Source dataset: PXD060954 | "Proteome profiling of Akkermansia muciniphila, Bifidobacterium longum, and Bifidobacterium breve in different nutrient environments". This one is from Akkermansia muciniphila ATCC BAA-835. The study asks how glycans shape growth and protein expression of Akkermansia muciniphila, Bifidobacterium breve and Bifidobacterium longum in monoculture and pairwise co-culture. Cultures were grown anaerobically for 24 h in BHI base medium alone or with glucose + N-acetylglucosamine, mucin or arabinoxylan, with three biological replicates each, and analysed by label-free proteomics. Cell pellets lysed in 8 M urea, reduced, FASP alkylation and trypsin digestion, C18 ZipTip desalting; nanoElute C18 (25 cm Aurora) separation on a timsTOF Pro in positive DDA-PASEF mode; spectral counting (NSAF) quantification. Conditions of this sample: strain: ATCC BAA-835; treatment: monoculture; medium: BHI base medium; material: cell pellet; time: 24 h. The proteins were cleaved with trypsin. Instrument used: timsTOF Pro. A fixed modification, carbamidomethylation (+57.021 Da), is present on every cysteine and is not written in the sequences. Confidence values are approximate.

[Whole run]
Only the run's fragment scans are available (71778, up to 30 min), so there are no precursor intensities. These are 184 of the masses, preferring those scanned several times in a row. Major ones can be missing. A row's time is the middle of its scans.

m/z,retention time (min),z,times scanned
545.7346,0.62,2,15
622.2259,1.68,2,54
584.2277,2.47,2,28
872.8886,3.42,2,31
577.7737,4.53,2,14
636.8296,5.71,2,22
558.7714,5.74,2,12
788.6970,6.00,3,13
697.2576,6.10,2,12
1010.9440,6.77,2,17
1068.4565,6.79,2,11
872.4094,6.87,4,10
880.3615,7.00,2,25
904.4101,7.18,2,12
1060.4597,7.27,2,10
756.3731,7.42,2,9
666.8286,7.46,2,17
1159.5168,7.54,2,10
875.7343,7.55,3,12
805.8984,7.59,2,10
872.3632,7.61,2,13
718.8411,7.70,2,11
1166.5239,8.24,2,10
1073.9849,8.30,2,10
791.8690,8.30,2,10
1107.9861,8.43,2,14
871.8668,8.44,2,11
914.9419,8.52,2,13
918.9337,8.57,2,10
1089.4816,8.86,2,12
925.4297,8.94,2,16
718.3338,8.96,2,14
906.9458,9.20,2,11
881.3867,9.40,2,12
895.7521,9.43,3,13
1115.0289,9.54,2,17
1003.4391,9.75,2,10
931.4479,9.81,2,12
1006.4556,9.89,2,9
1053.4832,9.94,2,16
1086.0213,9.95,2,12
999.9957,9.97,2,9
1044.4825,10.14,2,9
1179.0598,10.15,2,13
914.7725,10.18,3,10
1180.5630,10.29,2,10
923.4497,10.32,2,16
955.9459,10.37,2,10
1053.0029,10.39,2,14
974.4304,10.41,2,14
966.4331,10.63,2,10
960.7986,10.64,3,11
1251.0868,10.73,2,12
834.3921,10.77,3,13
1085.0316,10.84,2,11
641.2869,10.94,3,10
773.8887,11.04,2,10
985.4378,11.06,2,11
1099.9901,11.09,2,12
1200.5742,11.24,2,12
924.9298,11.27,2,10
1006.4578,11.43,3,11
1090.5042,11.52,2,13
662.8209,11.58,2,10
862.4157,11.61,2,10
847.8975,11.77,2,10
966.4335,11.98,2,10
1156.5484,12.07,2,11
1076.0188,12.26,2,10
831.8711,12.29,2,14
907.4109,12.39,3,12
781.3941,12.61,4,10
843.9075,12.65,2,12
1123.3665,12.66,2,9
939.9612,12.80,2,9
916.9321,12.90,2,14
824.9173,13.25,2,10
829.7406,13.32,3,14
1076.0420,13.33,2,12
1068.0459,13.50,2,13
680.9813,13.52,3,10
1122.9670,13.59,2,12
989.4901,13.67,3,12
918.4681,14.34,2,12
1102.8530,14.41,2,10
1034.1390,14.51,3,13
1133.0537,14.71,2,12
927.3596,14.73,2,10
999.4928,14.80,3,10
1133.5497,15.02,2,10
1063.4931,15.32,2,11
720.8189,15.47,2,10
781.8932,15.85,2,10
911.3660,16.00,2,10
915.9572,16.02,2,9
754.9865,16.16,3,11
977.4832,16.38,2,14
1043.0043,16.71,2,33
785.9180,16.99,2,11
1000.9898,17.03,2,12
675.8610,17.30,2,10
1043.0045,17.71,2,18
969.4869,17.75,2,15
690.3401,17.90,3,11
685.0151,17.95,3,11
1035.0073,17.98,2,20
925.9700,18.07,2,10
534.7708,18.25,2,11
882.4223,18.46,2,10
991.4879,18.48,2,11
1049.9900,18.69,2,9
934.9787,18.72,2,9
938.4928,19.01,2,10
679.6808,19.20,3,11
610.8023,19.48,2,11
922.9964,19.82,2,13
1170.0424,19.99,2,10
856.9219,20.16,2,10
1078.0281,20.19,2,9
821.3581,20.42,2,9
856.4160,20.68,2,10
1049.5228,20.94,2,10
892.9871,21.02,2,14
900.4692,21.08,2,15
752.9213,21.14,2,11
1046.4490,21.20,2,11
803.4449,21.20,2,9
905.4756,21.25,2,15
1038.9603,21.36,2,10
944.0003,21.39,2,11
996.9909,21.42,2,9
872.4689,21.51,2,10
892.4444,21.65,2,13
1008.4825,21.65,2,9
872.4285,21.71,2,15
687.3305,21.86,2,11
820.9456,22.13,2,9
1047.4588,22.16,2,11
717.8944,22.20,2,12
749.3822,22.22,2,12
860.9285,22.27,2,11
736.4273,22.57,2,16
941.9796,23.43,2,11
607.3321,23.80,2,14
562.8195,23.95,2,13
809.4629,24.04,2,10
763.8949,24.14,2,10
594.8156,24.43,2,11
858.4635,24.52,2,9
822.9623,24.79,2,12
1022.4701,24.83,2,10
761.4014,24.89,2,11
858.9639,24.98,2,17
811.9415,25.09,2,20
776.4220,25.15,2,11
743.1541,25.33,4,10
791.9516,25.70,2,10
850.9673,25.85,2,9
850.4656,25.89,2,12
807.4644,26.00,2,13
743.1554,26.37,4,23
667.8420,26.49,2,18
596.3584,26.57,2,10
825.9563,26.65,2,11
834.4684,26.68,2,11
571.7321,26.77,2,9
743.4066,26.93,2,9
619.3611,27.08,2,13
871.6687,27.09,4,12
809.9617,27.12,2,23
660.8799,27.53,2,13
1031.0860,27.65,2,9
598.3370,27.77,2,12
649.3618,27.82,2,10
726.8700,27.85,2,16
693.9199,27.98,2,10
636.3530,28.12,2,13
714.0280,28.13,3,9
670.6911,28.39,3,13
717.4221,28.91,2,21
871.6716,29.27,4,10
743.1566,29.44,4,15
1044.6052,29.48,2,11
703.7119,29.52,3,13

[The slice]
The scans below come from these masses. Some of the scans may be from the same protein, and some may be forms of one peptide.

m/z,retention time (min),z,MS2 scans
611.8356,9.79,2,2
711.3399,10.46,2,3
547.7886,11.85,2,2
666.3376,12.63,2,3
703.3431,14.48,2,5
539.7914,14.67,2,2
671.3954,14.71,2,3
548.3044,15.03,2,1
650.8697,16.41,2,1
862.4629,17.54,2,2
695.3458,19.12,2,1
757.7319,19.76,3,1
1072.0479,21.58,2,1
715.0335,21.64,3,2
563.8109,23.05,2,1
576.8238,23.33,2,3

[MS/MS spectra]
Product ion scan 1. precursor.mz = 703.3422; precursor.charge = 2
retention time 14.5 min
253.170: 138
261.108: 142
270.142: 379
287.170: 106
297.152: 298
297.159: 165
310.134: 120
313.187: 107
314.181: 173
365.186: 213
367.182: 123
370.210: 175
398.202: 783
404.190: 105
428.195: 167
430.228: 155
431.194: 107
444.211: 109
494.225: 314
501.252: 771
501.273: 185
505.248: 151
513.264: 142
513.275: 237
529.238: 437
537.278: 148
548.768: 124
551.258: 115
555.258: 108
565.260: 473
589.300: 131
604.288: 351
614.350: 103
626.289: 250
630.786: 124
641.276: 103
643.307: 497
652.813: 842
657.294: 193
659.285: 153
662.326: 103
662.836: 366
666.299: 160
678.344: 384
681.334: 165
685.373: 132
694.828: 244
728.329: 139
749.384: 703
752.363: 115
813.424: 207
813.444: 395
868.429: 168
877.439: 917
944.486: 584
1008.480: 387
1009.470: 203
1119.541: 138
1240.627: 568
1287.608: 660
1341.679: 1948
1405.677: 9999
Candidate sequences:
  TPAQMGAALAEAM[Oxidation]K (confident)
Protein: Succinate--CoA ligase [ADP-forming] subunit alpha (sucD, B2UMH4)
Fragment assignments: 270.142: b3, 297.152: PAQ internal, 313.187: GAAL internal, 365.186: y3, 398.202: b4, 428.195: PAQM internal, 430.228: y4-CH4SO, 494.225: y4, 529.238: b5, 565.260: y5, 604.288: y12^2, 652.813: y13^2, 657.294: b7, 678.344: y6, 694.828: precursor-NH3^2, 728.329: b8, 749.384: y7, 813.444: y9-CH4SO, 877.439: y9, 1008.480: y10, 1240.627: y13-CH4SO, 1287.608: y13-NH3, 1405.677: precursor

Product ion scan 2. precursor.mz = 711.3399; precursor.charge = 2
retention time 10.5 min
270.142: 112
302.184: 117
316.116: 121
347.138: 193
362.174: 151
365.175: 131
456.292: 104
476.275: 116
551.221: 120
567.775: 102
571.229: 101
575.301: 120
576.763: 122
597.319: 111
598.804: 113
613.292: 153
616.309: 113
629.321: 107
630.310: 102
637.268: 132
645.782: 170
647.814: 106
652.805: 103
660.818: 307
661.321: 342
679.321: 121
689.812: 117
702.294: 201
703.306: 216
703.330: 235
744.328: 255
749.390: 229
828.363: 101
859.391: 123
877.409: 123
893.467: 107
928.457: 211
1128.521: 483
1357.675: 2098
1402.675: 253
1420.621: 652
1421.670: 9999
Against scan 1, this peptide measures about 16.00 Da heavier. The peaks in common include scan 1's b3 and y7. Shifted by that mass, divided by the ion's charge: scan 1's b8 to 744.328, y13^2 to 660.818.
Candidate sequences:
  TPAQM[Oxidation]GAALAEAM[Oxidation]K (fairly confident)
Protein: Succinate--CoA ligase [ADP-forming] subunit alpha (sucD, B2UMH4)
Fragment assignments: 270.142: b3, 365.175: y3, 567.775: y11-H2O^2, 576.763: y11^2, 660.818: y13^2, 661.321: y6-NH3, 744.328: b8, 749.390: y7, 928.457: b10, 1128.521: b12, 1421.670: precursor

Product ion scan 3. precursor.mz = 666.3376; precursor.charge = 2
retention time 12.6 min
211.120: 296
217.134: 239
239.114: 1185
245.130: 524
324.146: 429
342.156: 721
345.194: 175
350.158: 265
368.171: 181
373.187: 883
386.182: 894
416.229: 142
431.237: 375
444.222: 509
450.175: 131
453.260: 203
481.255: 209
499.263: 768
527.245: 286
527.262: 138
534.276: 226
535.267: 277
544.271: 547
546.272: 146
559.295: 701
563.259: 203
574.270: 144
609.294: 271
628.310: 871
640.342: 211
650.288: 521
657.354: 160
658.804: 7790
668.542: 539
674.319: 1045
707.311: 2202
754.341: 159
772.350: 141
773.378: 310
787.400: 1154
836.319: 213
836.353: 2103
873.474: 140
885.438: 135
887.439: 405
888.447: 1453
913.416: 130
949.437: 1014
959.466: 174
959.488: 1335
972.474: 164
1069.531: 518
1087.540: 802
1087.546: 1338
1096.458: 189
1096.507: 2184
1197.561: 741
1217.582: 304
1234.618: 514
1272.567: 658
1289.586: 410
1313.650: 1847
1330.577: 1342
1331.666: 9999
Candidate sequences:
  PFQATLDQAQGR (confident)
Protein: Efflux transporter, RND family, MFP subunit (Amuc_2041, B2UP80)
Fragment assignments: 217.134: a2, 245.130: b2, 345.194: a3, 373.187: b3, 416.229: a4, 431.237: y4, 444.222: b4, 527.262: b5-H2O, 535.267: y10-H2O^2, 544.271: y10^2, 559.295: y5, 609.294: y11-NH3^2, 640.342: b6-H2O, 674.319: y6, 773.378: b7, 787.400: y7, 888.447: y8, 959.488: y9, 972.474: b9, 1069.531: y10-H2O, 1087.546: y10, 1217.582: y11-NH3, 1234.618: y11, 1331.666: precursor

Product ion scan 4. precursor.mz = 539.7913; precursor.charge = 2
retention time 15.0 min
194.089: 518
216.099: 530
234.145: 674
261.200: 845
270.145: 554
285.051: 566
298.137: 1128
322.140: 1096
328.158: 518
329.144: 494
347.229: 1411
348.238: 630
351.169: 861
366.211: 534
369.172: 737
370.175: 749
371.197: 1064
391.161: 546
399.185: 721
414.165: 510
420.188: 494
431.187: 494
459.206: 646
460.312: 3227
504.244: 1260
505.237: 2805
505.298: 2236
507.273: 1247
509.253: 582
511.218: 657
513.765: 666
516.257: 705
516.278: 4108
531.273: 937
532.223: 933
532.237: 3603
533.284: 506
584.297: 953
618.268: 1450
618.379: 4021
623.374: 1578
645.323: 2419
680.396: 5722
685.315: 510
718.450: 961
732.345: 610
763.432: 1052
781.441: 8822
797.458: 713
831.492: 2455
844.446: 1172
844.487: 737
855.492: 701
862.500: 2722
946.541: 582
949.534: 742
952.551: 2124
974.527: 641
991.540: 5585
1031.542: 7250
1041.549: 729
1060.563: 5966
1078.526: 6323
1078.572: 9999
Candidate sequences:
  SQ[Ammonia-loss]VTGYLLSK (leaning)
Protein: Efflux transporter, RND family, MFP subunit (Amuc_2041, B2UP80), if the peptide is right
Fragment assignments: 234.145: y2, 270.145: a3, 298.137: b3, 322.140: TGY internal, 347.229: y3, 369.172: Q[Ammonia-loss]VTG internal, 399.185: b4, 460.312: y4, 531.273: precursor-NH3^2, 623.374: y5, 680.396: y6, 732.345: b7, 763.432: y7-H2O, 781.441: y7, 862.500: y8-H2O, 974.527: y9-NH3, 991.540: y9, 1078.572: precursor

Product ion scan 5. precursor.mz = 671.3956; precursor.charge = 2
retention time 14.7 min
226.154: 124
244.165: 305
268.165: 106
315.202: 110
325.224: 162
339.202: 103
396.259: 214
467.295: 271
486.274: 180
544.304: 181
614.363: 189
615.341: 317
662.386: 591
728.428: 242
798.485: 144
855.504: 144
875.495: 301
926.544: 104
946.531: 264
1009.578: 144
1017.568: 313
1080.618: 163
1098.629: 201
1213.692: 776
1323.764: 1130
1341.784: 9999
Candidate sequences:
  KPVAAFIAGATAPK (confident)
Protein: Succinate--CoA ligase [ADP-forming] subunit alpha (sucD, B2UMH4)
Fragment assignments: 226.154: b2, 244.165: y2, 268.165: PVA internal, 315.202: y3, 325.224: b3, 339.202: PVAA internal, 396.259: b4, 467.295: b5, 544.304: y6, 614.363: b6, 615.341: y7, 662.386: precursor-H2O^2, 728.428: y8, 798.485: b8, 855.504: b9, 875.495: y9, 926.544: b10, 946.531: y10, 1009.578: b11-H2O, 1017.568: y11, 1080.618: b12-H2O, 1098.629: b12, 1213.692: y13, 1341.784: precursor

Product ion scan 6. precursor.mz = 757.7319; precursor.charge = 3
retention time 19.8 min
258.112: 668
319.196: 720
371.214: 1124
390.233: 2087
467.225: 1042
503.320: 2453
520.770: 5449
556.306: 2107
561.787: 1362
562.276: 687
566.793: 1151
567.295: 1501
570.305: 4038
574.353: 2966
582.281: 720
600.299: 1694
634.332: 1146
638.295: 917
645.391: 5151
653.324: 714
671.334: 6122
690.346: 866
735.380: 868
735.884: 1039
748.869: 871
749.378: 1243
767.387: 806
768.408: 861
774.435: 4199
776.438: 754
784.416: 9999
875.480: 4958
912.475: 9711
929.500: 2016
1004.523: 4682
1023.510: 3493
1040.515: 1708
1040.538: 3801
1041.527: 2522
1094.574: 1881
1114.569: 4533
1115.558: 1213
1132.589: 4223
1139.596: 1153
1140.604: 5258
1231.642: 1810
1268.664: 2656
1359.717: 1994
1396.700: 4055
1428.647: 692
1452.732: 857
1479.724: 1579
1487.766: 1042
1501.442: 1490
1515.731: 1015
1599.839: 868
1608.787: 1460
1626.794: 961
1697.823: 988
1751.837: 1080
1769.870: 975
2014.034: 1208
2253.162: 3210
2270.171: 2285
Candidate sequences:
  KQLDDALQQVQETEAAIATAK (confident)
Protein: Efflux transporter, RND family, MFP subunit (Amuc_2041, B2UP80)
Fragment assignments: 319.196: y3, 390.233: y4, 503.320: y5, 520.770: b9^2, 561.787: b10-NH3^2, 566.793: y11^2, 567.295: y11^2 13C, 570.305: b10^2, 574.353: y6, 582.281: b5-H2O, 600.299: b5, 634.332: b11^2, 645.391: y7, 653.324: b6-H2O, 671.334: b6, 690.346: b12-NH3^2, 735.380: y14-H2O^2, 735.884: y14-H2O^2 13C, 749.378: b13^2, 767.387: b7-NH3, 774.435: y8, 784.416: b7, 875.480: y9, 912.475: b8, 1004.523: y10, 1023.510: b9-NH3, 1040.538: b9, 1114.569: y11-H2O, 1115.558: y11-NH3, 1132.589: y11, 1139.596: b10, 1231.642: y12, 1359.717: y13, 1396.700: b12, 1487.766: y14, 1608.787: b14-H2O, 1626.794: b14, 1697.823: b15, 1751.837: b16-NH3, 1769.870: y17-NH3

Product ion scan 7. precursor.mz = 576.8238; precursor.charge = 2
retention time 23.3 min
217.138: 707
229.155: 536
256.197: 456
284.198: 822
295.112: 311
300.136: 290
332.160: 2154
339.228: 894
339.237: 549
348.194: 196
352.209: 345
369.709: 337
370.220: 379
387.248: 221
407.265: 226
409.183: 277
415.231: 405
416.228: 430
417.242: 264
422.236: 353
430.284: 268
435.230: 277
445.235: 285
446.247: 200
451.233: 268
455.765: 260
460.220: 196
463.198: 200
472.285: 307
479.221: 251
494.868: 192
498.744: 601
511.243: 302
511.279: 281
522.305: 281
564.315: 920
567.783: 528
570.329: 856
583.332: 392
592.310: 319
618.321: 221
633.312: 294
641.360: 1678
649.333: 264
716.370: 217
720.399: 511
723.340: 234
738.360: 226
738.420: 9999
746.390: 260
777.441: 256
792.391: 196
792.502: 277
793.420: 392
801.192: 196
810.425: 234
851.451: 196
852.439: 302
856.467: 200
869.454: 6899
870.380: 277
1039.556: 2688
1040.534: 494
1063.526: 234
Candidate sequences:
  IGIMPAYIFK (confident)
Protein: Succinate--CoA ligase [ADP-forming] subunit alpha (sucD, B2UMH4)
Fragment assignments: 256.197: a3, 284.198: b3, 300.136: MPA internal, 332.160: PAY internal, 369.709: y6^2, 407.265: y3, 415.231: b4, 435.230: y7^2, 463.198: MPAY internal, 570.329: y4, 583.332: b6, 592.310: PAYIF internal, 641.360: y5, 738.420: y6, 746.390: b7, 852.439: y7-NH3, 869.454: y7, 1039.556: y9

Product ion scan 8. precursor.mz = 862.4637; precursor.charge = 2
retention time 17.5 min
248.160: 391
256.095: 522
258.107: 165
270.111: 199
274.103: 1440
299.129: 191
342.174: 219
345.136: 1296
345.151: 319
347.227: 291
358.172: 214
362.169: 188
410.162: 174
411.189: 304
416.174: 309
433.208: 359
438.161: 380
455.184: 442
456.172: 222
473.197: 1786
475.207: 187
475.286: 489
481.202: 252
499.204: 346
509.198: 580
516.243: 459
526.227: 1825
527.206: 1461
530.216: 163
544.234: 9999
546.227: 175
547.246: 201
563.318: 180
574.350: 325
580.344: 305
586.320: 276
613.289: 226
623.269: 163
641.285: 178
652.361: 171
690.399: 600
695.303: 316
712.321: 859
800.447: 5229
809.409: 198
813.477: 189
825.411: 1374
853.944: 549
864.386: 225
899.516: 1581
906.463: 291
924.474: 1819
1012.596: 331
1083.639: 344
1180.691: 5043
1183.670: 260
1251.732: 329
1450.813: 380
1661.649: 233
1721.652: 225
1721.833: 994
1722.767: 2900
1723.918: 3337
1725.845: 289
Candidate sequences:
  DSAAQAPALVPEVQVTK (confident)
Protein: Efflux transporter, RND family, MFP subunit (Amuc_2041, B2UP80)
Fragment assignments: 248.160: y2, 256.095: b3-H2O, 274.103: b3, 342.174: AAQA internal, 345.136: b4, 347.227: y3, 358.172: SAAQ internal, 455.184: b5-H2O, 456.172: b5-NH3, 473.197: b5, 475.286: y4, 516.243: a6, 526.227: b6-H2O, 527.206: b6-NH3, 544.234: b6, 574.350: y5, 613.289: a7, 623.269: b7-H2O, 641.285: b7, 690.399: y13^2, 695.303: b8-NH3, 712.321: b8, 800.447: y7, 825.411: b9, 853.944: precursor-NH3^2, 899.516: y8, 906.463: b10-H2O, 924.474: b10, 1012.596: y9, 1083.639: y10, 1180.691: y11, 1251.732: y12, 1450.813: y14, 1723.918: precursor

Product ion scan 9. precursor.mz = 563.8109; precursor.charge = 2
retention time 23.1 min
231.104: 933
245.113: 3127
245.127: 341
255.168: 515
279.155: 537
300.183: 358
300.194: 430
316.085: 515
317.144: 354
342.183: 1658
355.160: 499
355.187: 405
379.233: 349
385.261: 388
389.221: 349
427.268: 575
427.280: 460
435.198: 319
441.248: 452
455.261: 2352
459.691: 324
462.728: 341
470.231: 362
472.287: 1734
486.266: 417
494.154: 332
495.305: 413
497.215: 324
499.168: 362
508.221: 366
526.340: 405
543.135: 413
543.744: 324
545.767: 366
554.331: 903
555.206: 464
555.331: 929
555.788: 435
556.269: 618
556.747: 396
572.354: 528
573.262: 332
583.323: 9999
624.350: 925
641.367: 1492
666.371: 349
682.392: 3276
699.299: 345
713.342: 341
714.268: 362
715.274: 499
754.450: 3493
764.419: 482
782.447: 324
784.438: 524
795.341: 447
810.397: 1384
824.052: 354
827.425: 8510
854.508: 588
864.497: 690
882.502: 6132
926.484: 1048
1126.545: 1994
Candidate sequences: unassigned

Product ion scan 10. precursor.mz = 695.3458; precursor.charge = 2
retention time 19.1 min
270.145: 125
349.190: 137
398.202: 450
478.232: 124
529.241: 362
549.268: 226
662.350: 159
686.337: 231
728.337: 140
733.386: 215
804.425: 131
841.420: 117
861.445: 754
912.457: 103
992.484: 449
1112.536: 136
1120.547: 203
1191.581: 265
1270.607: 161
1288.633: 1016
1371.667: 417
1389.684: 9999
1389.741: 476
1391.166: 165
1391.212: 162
Against scan 1, this peptide measures about 15.99 Da lighter. The peaks in common include scan 1's b3, b4, b5 and b8. Moved by the same mass: that scan's y3 to 349.190, y4 to 478.232, y5 to 549.268, y6 to 662.350, y7 to 733.386.
Candidate sequences:
  TPAQMGAALAEAMK (confident)
Protein: Succinate--CoA ligase [ADP-forming] subunit alpha (sucD, B2UMH4)
Fragment assignments: 270.145: b3, 349.190: y3, 398.202: b4, 478.232: y4, 529.241: b5, 549.268: y5, 662.350: y6, 686.337: precursor-H2O^2, 728.337: b8, 733.386: y7, 804.425: y8, 841.420: b9, 861.445: y9, 912.457: b10, 992.484: y10, 1112.536: b12, 1120.547: y11, 1191.581: y12, 1288.633: y13, 1389.684: precursor

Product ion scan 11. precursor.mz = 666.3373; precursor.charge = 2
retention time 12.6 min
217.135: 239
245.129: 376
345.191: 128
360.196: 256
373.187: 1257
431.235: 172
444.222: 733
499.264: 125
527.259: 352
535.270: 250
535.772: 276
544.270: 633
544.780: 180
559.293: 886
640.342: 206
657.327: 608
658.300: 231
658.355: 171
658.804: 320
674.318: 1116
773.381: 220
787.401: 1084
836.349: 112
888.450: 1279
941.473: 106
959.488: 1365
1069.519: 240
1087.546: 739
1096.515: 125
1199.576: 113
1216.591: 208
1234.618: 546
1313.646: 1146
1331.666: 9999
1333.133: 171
The same precursor as scan 3 and at about the same time. Recurring here: scan 3's y5, y6, y7, y8, y9, y10, y10^2 and y11.
Candidate sequences:
  PFQATLDQAQGR (confident)
Protein: Efflux transporter, RND family, MFP subunit (Amuc_2041, B2UP80)
Fragment assignments: 217.135: a2, 245.129: b2, 345.191: a3, 360.196: y3, 373.187: b3, 431.235: y4, 444.222: b4, 527.259: b5-H2O, 535.270: y10-H2O^2, 535.772: y10-H2O^2 13C, 544.270: y10^2, 559.293: y5, 640.342: b6-H2O, 657.327: precursor-H2O^2, 658.355: b6, 674.318: y6, 773.381: b7, 787.401: y7, 888.450: y8, 941.473: y9-H2O, 959.488: y9, 1087.546: y10, 1216.591: y11-H2O, 1234.618: y11, 1331.666: precursor

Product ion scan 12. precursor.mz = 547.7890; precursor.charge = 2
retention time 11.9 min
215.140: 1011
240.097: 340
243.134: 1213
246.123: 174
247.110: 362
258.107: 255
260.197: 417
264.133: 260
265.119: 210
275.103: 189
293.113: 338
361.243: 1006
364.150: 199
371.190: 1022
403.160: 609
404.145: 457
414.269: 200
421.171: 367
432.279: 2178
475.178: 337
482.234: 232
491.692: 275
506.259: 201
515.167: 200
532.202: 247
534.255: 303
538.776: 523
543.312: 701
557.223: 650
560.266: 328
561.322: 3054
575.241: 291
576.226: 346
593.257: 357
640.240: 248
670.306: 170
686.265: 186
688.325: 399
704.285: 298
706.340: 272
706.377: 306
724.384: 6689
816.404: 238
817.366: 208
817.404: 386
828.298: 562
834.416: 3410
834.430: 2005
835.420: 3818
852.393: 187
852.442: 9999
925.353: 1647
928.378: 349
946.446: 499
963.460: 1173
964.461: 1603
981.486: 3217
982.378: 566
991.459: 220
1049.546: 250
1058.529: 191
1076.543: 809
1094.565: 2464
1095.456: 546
Candidate sequences:
  LEQYEATLK (confident)
Protein: Efflux transporter, RND family, MFP subunit (Amuc_2041, B2UP80)
Fragment assignments: 215.140: a2, 240.097: EQ-H2O internal, 243.134: b2, 258.107: EQ internal, 260.197: y2, 265.119: YE-CO internal, 275.103: YE-H2O internal, 293.113: YE internal, 361.243: y3, 364.150: YEA internal, 371.190: b3, 403.160: EQY-H2O internal, 414.269: y4-H2O, 421.171: EQY internal, 432.279: y4, 506.259: a4, 534.255: b4, 543.312: y5-H2O, 561.322: y5, 706.377: y6-H2O, 724.384: y6, 817.366: b7-H2O, 834.430: y7-H2O, 835.420: y7-NH3, 852.442: y7, 964.461: y8-NH3, 981.486: y8, 1094.565: precursor

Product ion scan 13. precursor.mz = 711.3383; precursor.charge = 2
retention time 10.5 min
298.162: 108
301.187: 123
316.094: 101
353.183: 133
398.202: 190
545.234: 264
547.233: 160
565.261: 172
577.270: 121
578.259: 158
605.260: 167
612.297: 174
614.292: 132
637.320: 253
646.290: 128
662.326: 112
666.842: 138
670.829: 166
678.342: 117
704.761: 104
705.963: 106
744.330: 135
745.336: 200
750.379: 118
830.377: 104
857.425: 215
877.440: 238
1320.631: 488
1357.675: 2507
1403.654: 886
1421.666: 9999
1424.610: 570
Against scan 1, this peptide measures about 15.99 Da heavier. Shared peaks include scan 1's b4, y5, y6 and y9. Shifted by that mass, divided by the ion's charge: that scan's b5 to 545.234, b8 to 744.330, y12^2 to 612.297.
Candidate sequences:
  TPAQM[Oxidation]GAALAEAM[Oxidation]K (fairly confident)
Protein: Succinate--CoA ligase [ADP-forming] subunit alpha (sucD, B2UMH4)
Fragment assignments: 301.187: y3-CH4SO, 398.202: b4, 545.234: b5, 565.261: y5, 612.297: y12^2, 678.342: y6, 744.330: b8, 857.425: b9, 877.440: y9, 1320.631: y13, 1421.666: precursor

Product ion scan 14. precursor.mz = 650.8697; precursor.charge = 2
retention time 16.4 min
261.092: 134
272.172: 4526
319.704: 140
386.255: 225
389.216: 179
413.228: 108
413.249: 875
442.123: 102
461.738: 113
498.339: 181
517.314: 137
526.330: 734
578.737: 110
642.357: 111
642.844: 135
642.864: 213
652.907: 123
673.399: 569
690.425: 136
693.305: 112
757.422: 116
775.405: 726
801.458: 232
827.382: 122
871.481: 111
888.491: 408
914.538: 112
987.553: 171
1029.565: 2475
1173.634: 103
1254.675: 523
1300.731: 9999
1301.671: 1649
Candidate sequences:
  KGQVLFQIDPR (confident)
Protein: Efflux transporter, RND family, MFP subunit (Amuc_2041, B2UP80)
Fragment assignments: 272.172: y2, 389.216: LFQ internal, 413.249: b4, 498.339: a5, 526.330: b5, 642.357: precursor-NH3^2, 673.399: b6, 775.405: y6, 801.458: b7, 888.491: y7, 914.538: b8, 987.553: y8, 1029.565: b9, 1300.731: precursor

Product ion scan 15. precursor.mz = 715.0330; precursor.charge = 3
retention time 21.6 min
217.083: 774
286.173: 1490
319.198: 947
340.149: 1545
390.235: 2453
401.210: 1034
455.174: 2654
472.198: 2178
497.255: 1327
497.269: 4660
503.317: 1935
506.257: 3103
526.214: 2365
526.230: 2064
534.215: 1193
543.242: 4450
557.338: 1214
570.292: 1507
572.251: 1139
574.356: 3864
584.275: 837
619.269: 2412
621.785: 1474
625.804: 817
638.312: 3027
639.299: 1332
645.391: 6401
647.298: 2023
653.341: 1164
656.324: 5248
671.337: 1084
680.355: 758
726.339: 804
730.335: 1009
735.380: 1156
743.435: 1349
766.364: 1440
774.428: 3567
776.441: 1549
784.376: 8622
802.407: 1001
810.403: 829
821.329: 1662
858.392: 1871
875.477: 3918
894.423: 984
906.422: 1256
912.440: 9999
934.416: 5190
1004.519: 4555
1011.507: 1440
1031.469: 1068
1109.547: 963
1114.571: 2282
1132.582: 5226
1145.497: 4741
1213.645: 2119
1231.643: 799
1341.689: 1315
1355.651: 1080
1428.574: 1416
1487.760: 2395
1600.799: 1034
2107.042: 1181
Compared with scan 6, the neutral mass is about 128.10 Da lighter. Recurring here: that scan's y6, y7, y8, y9, y10, y11, y12 and y14. Shifted by that mass: that scan's b5 to 472.198 (b4 here), b6 to 543.242 (b5 here), b7 to 656.324 (b6 here), b8 to 784.376 (b7 here), b9 to 912.440 (b8 here).
Candidate sequences:
  QLDDALQQVQETEAAIATAK (confident)
Protein: Efflux transporter, RND family, MFP subunit (Amuc_2041, B2UP80)
Fragment assignments: 286.173: IAT internal, 319.198: y3, 340.149: b3-NH3, 390.235: y4, 455.174: b4-NH3, 472.198: b4, 503.317: y5, 526.214: b5-NH3, 543.242: b5, 557.338: y6-NH3, 574.356: y6, 638.312: b6-H2O, 639.299: b6-NH3, 645.391: y7, 656.324: b6, 680.355: y13^2, 735.380: y14-H2O^2, 766.364: b7-H2O, 774.428: y8, 784.376: b7, 875.477: y9, 894.423: b8-H2O, 912.440: b8, 1004.519: y10, 1011.507: b9, 1114.571: y11-H2O, 1132.582: y11, 1213.645: y12-H2O, 1231.643: y12, 1341.689: y13-H2O, 1487.760: y14

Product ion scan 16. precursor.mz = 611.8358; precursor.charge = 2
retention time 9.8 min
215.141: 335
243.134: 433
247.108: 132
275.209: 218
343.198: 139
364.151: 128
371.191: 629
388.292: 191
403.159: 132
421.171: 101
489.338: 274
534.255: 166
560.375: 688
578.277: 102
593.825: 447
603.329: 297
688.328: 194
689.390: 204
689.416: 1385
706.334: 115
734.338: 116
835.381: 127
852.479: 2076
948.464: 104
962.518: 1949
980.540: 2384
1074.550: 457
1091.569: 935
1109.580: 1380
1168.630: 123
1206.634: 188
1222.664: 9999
Relative to scan 12, this peptide measures about 128.09 Da heavier. Shared peaks include that scan's b2, b3 and b4. Shifted by that mass: scan 12's y2 to 388.292 (y3 here), y3 to 489.338 (y4 here), y4 to 560.375 (y5 here), y5 to 689.416 (y6 here), y6 to 852.479 (y7 here).
Candidate sequences:
  LEQYEATLKK (confident)
Protein: Efflux transporter, RND family, MFP subunit (Amuc_2041, B2UP80)
Fragment assignments: 215.141: a2, 243.134: b2, 275.209: y2, 343.198: a3, 364.151: YEA internal, 371.191: b3, 388.292: y3, 403.159: EQY-H2O internal, 421.171: EQY internal, 489.338: y4, 534.255: b4, 560.375: y5, 603.329: precursor-NH3^2, 689.416: y6, 706.334: a6, 734.338: b6, 835.381: b7, 852.479: y7, 948.464: b8, 980.540: y8, 1091.569: y9-H2O, 1109.580: y9, 1222.664: precursor

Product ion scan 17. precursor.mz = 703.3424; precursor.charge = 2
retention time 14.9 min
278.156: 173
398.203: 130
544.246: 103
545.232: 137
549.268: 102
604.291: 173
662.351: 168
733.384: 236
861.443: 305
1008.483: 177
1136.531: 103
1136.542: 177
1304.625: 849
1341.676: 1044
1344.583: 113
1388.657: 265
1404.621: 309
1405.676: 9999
The same precursor as scan 1 and at about the same time. A modification may sit on another residue here, which would move the fragments between the two sites. The peaks in common include that scan's b4, y10 and y12^2.
Candidate sequences:
  TPAQM[Oxidation]GAALAEAMK (confident)
Protein: Succinate--CoA ligase [ADP-forming] subunit alpha (sucD, B2UMH4)
Fragment assignments: 278.156: y2, 398.203: b4, 545.232: b5, 549.268: y5, 604.291: y12^2, 662.351: y6, 733.384: y7, 861.443: y9, 1008.483: y10, 1136.542: y11, 1304.625: y13, 1405.676: precursor

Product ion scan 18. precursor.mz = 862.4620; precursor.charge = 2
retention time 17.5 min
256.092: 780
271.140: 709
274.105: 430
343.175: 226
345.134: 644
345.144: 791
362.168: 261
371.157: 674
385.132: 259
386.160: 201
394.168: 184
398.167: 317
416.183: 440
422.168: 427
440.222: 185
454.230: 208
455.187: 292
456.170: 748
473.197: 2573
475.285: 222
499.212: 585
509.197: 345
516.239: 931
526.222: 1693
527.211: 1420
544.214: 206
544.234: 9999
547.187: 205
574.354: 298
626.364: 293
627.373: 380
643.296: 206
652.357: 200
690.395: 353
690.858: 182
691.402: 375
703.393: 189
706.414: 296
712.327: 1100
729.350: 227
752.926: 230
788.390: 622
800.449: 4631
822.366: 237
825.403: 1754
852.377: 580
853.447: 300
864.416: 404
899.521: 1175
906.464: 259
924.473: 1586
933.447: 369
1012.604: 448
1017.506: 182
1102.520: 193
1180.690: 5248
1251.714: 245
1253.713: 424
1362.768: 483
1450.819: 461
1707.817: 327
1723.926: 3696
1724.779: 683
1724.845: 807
Same precursor as scan 8 and at about the same time. Shared peaks include that scan's y5, y7, y8, y9, y11, y12, y13^2 and y14.
Candidate sequences:
  DSAAQAPALVPEVQVTK (confident)
Protein: Efflux transporter, RND family, MFP subunit (Amuc_2041, B2UP80)
Fragment assignments: 256.092: b3-H2O, 271.140: AAQ internal, 274.105: b3, 345.144: b4, 454.230: PEVQ internal, 455.187: b5-H2O, 456.170: b5-NH3, 473.197: b5, 475.285: y4, 516.239: a6, 526.222: b6-H2O, 527.211: b6-NH3, 544.234: b6, 574.354: y5, 626.364: y12^2, 690.395: y13^2, 703.393: y6, 712.327: b8, 752.926: y15-NH3^2, 800.449: y7, 825.403: b9, 853.447: precursor-H2O^2, 899.521: y8, 906.464: b10-H2O, 924.473: b10, 1012.604: y9, 1180.690: y11, 1251.714: y12, 1362.768: y13-NH3, 1450.819: y14, 1723.926: precursor

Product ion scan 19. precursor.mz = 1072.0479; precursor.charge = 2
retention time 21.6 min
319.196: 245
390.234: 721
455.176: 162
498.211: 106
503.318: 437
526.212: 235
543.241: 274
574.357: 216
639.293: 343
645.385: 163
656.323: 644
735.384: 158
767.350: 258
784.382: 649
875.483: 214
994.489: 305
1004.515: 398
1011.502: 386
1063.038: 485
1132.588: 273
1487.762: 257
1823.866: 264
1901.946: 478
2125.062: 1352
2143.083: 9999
Same neutral mass as scan 15, in a different charge state and at about the same time. Shared peaks include scan 15's y4, y5, y6, y7, y9, y10, y11 and y14.
Candidate sequences:
  QLDDALQQVQETEAAIATAK (confident)
Protein: Efflux transporter, RND family, MFP subunit (Amuc_2041, B2UP80)
Fragment assignments: 319.196: y3, 390.234: y4, 455.176: b4-NH3, 503.318: y5, 526.212: b5-NH3, 543.241: b5, 574.357: y6, 639.293: b6-NH3, 645.385: y7, 656.323: b6, 735.384: y14-H2O^2, 767.350: b7-NH3, 784.382: b7, 875.483: y9, 994.489: b9-NH3, 1004.515: y10, 1011.502: b9, 1063.038: precursor-H2O^2, 1132.588: y11, 1487.762: y14, 1901.946: y18, 2143.083: precursor

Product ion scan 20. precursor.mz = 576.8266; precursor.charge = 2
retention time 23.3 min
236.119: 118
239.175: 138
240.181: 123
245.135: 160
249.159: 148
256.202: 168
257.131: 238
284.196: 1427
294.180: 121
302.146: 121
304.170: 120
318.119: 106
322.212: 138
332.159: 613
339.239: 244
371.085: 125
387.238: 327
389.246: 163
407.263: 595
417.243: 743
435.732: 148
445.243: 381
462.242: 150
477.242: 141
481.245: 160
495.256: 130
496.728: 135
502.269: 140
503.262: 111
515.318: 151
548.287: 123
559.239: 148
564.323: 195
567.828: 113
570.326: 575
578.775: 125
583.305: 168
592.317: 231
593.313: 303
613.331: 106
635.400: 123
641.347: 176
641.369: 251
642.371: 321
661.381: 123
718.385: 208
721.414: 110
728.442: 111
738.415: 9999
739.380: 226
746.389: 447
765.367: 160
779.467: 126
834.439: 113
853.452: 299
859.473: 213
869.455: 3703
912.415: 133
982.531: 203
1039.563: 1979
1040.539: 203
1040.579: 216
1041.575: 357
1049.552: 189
The same precursor as scan 7 and at about the same time. The peaks in common include that scan's b3, b7, y3, y4, y5, y6, y7 and y9.
Candidate sequences:
  IGIMPAYIFK (confident)
Protein: Succinate--CoA ligase [ADP-forming] subunit alpha (sucD, B2UMH4)
Fragment assignments: 256.202: a3, 284.196: b3, 294.180: y2, 332.159: PAY internal, 407.263: y3, 445.243: PAYI internal, 495.256: AYIF internal, 570.326: y4, 641.369: y5, 738.415: y6, 746.389: b7, 859.473: b8, 869.455: y7, 1039.563: y9

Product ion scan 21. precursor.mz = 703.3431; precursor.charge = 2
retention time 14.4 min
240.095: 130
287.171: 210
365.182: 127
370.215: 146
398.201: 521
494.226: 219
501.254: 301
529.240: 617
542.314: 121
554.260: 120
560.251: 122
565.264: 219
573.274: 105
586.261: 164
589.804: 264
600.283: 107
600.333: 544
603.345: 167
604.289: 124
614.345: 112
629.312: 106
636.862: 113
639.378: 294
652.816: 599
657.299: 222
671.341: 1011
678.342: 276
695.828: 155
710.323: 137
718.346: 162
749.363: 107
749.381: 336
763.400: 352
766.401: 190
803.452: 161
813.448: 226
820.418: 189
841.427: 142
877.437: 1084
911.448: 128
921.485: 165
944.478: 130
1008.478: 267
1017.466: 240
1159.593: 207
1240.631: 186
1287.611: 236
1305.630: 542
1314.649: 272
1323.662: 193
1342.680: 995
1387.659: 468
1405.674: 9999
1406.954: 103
Same precursor as scan 17 and at about the same time. A modification may sit on another residue here, which would move the fragments between the two sites. The peaks in common include that scan's b4, y10 and y12^2.
Candidate sequences:
  TPAQMGAALAEAM[Oxidation]K (confident)
Protein: Succinate--CoA ligase [ADP-forming] subunit alpha (sucD, B2UMH4)
Fragment assignments: 365.182: y3, 398.201: b4, 494.226: y4, 529.240: b5, 565.264: y5, 586.261: b6, 604.289: y12^2, 614.345: y6-CH4SO, 652.816: y13^2, 657.299: b7, 671.341: precursor-CH4SO^2, 678.342: y6, 710.323: b8-H2O, 749.381: y7, 820.418: y8, 877.437: y9, 944.478: y10-CH4SO, 1008.478: y10, 1240.631: y13-CH4SO, 1405.674: precursor

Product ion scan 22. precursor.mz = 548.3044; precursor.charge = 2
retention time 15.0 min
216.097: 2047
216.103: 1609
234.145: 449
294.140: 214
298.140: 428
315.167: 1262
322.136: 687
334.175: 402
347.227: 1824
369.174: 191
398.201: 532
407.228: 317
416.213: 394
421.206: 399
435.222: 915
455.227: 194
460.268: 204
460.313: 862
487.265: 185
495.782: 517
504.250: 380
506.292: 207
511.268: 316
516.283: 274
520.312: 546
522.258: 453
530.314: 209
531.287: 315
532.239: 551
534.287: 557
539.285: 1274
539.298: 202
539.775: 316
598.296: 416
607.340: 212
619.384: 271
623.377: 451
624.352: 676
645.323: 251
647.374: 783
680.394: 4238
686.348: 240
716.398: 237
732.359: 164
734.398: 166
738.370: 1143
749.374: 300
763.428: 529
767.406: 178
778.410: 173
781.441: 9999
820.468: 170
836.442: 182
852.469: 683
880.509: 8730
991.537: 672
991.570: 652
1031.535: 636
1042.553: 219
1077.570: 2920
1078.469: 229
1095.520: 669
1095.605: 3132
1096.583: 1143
Candidate sequences:
  SQVTGYLLSK (confident)
Protein: Efflux transporter, RND family, MFP subunit (Amuc_2041, B2UP80)
Fragment assignments: 216.097: b2, 234.145: y2, 298.140: b3-NH3, 315.167: b3, 322.136: TGY internal, 334.175: GYL internal, 347.227: y3, 398.201: b4-H2O, 416.213: b4, 421.206: VTGY internal, 435.222: TGYL internal, 455.227: b5-H2O, 460.313: y4, 495.782: y9-H2O^2, 539.298: precursor-H2O^2, 623.377: y5, 680.394: y6, 732.359: b7-NH3, 749.374: b7, 763.428: y7-H2O, 781.441: y7, 880.509: y8, 991.537: y9-NH3, 1095.605: precursor

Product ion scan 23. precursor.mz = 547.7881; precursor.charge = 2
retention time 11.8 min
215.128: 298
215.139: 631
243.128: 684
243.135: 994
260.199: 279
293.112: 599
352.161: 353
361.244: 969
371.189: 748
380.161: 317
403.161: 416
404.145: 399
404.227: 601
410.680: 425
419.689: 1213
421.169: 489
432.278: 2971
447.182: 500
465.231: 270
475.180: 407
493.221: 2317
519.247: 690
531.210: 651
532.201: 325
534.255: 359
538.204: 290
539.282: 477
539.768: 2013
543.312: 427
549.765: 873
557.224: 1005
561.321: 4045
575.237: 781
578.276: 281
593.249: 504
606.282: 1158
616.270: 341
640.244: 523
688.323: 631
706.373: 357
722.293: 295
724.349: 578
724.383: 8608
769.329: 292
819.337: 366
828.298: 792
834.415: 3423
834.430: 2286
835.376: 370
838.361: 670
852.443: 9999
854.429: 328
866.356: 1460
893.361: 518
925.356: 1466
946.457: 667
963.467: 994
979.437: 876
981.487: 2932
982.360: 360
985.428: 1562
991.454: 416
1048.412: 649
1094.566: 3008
The same precursor as scan 12 and at about the same time. Recurring here: that scan's b4, y2, y3, y4, y5, y6, y7 and y8.
Candidate sequences:
  LEQYEATLK (confident)
Protein: Efflux transporter, RND family, MFP subunit (Amuc_2041, B2UP80)
Fragment assignments: 215.139: a2, 243.135: b2, 260.199: y2, 293.112: YE internal, 361.244: y3, 371.189: b3, 403.161: EQY-H2O internal, 421.169: EQY internal, 432.278: y4, 534.255: b4, 539.282: precursor-NH3^2, 543.312: y5-H2O, 561.321: y5, 706.373: y6-H2O, 724.383: y6, 834.430: y7-H2O, 835.376: b7, 852.443: y7, 963.467: y8-H2O, 981.487: y8, 1094.566: precursor

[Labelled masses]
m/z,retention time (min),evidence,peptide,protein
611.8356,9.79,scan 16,LEQYEATLKK,"Efflux transporter, RND family, MFP subunit (B2UP80)"
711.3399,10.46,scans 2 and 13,TPAQM[Oxidation]GAALAEAM[Oxidation]K,sucD
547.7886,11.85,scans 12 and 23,LEQYEATLK,"Efflux transporter, RND family, MFP subunit (B2UP80)"
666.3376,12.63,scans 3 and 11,PFQATLDQAQGR,"Efflux transporter, RND family, MFP subunit (B2UP80)"
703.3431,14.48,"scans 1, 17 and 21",TPAQMGAALAEAM[Oxidation]K,sucD
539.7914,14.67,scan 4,SQ[Ammonia-loss]VTGYLLSK (uncertain),"Efflux transporter, RND family, MFP subunit (B2UP80), if the peptide is right"
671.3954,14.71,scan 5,KPVAAFIAGATAPK,sucD
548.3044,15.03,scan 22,SQVTGYLLSK,"Efflux transporter, RND family, MFP subunit (B2UP80)"
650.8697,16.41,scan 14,KGQVLFQIDPR,"Efflux transporter, RND family, MFP subunit (B2UP80)"
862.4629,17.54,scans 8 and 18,DSAAQAPALVPEVQVTK,"Efflux transporter, RND family, MFP subunit (B2UP80)"
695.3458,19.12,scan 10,TPAQMGAALAEAMK,sucD
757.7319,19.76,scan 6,KQLDDALQQVQETEAAIATAK,"Efflux transporter, RND family, MFP subunit (B2UP80)"
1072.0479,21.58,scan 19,QLDDALQQVQETEAAIATAK,"Efflux transporter, RND family, MFP subunit (B2UP80)"
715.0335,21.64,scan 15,QLDDALQQVQETEAAIATAK,"Efflux transporter, RND family, MFP subunit (B2UP80)"
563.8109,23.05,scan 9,unassigned,-
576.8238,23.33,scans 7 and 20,IGIMPAYIFK,sucD

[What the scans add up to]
- Scans 1, 2, 5, 7, 10, 13, 17, 20 and 21: 3 peptides of Succinate--CoA ligase [ADP-forming] subunit alpha (sucD, B2UMH4). These scans cover residues 137-146, 230-243 and 278-291 of its 295 residues.
- Scans 3, 6, 8, 11, 12, 14, 15, 16, 18, 19, 22 and 23: 8 peptides of Efflux transporter, RND family, MFP subunit (Amuc_2041, B2UP80). These scans cover residues 30-46, 72-81, 91-123 and 143-163 of its 419 residues. Scan 4 may belong here too.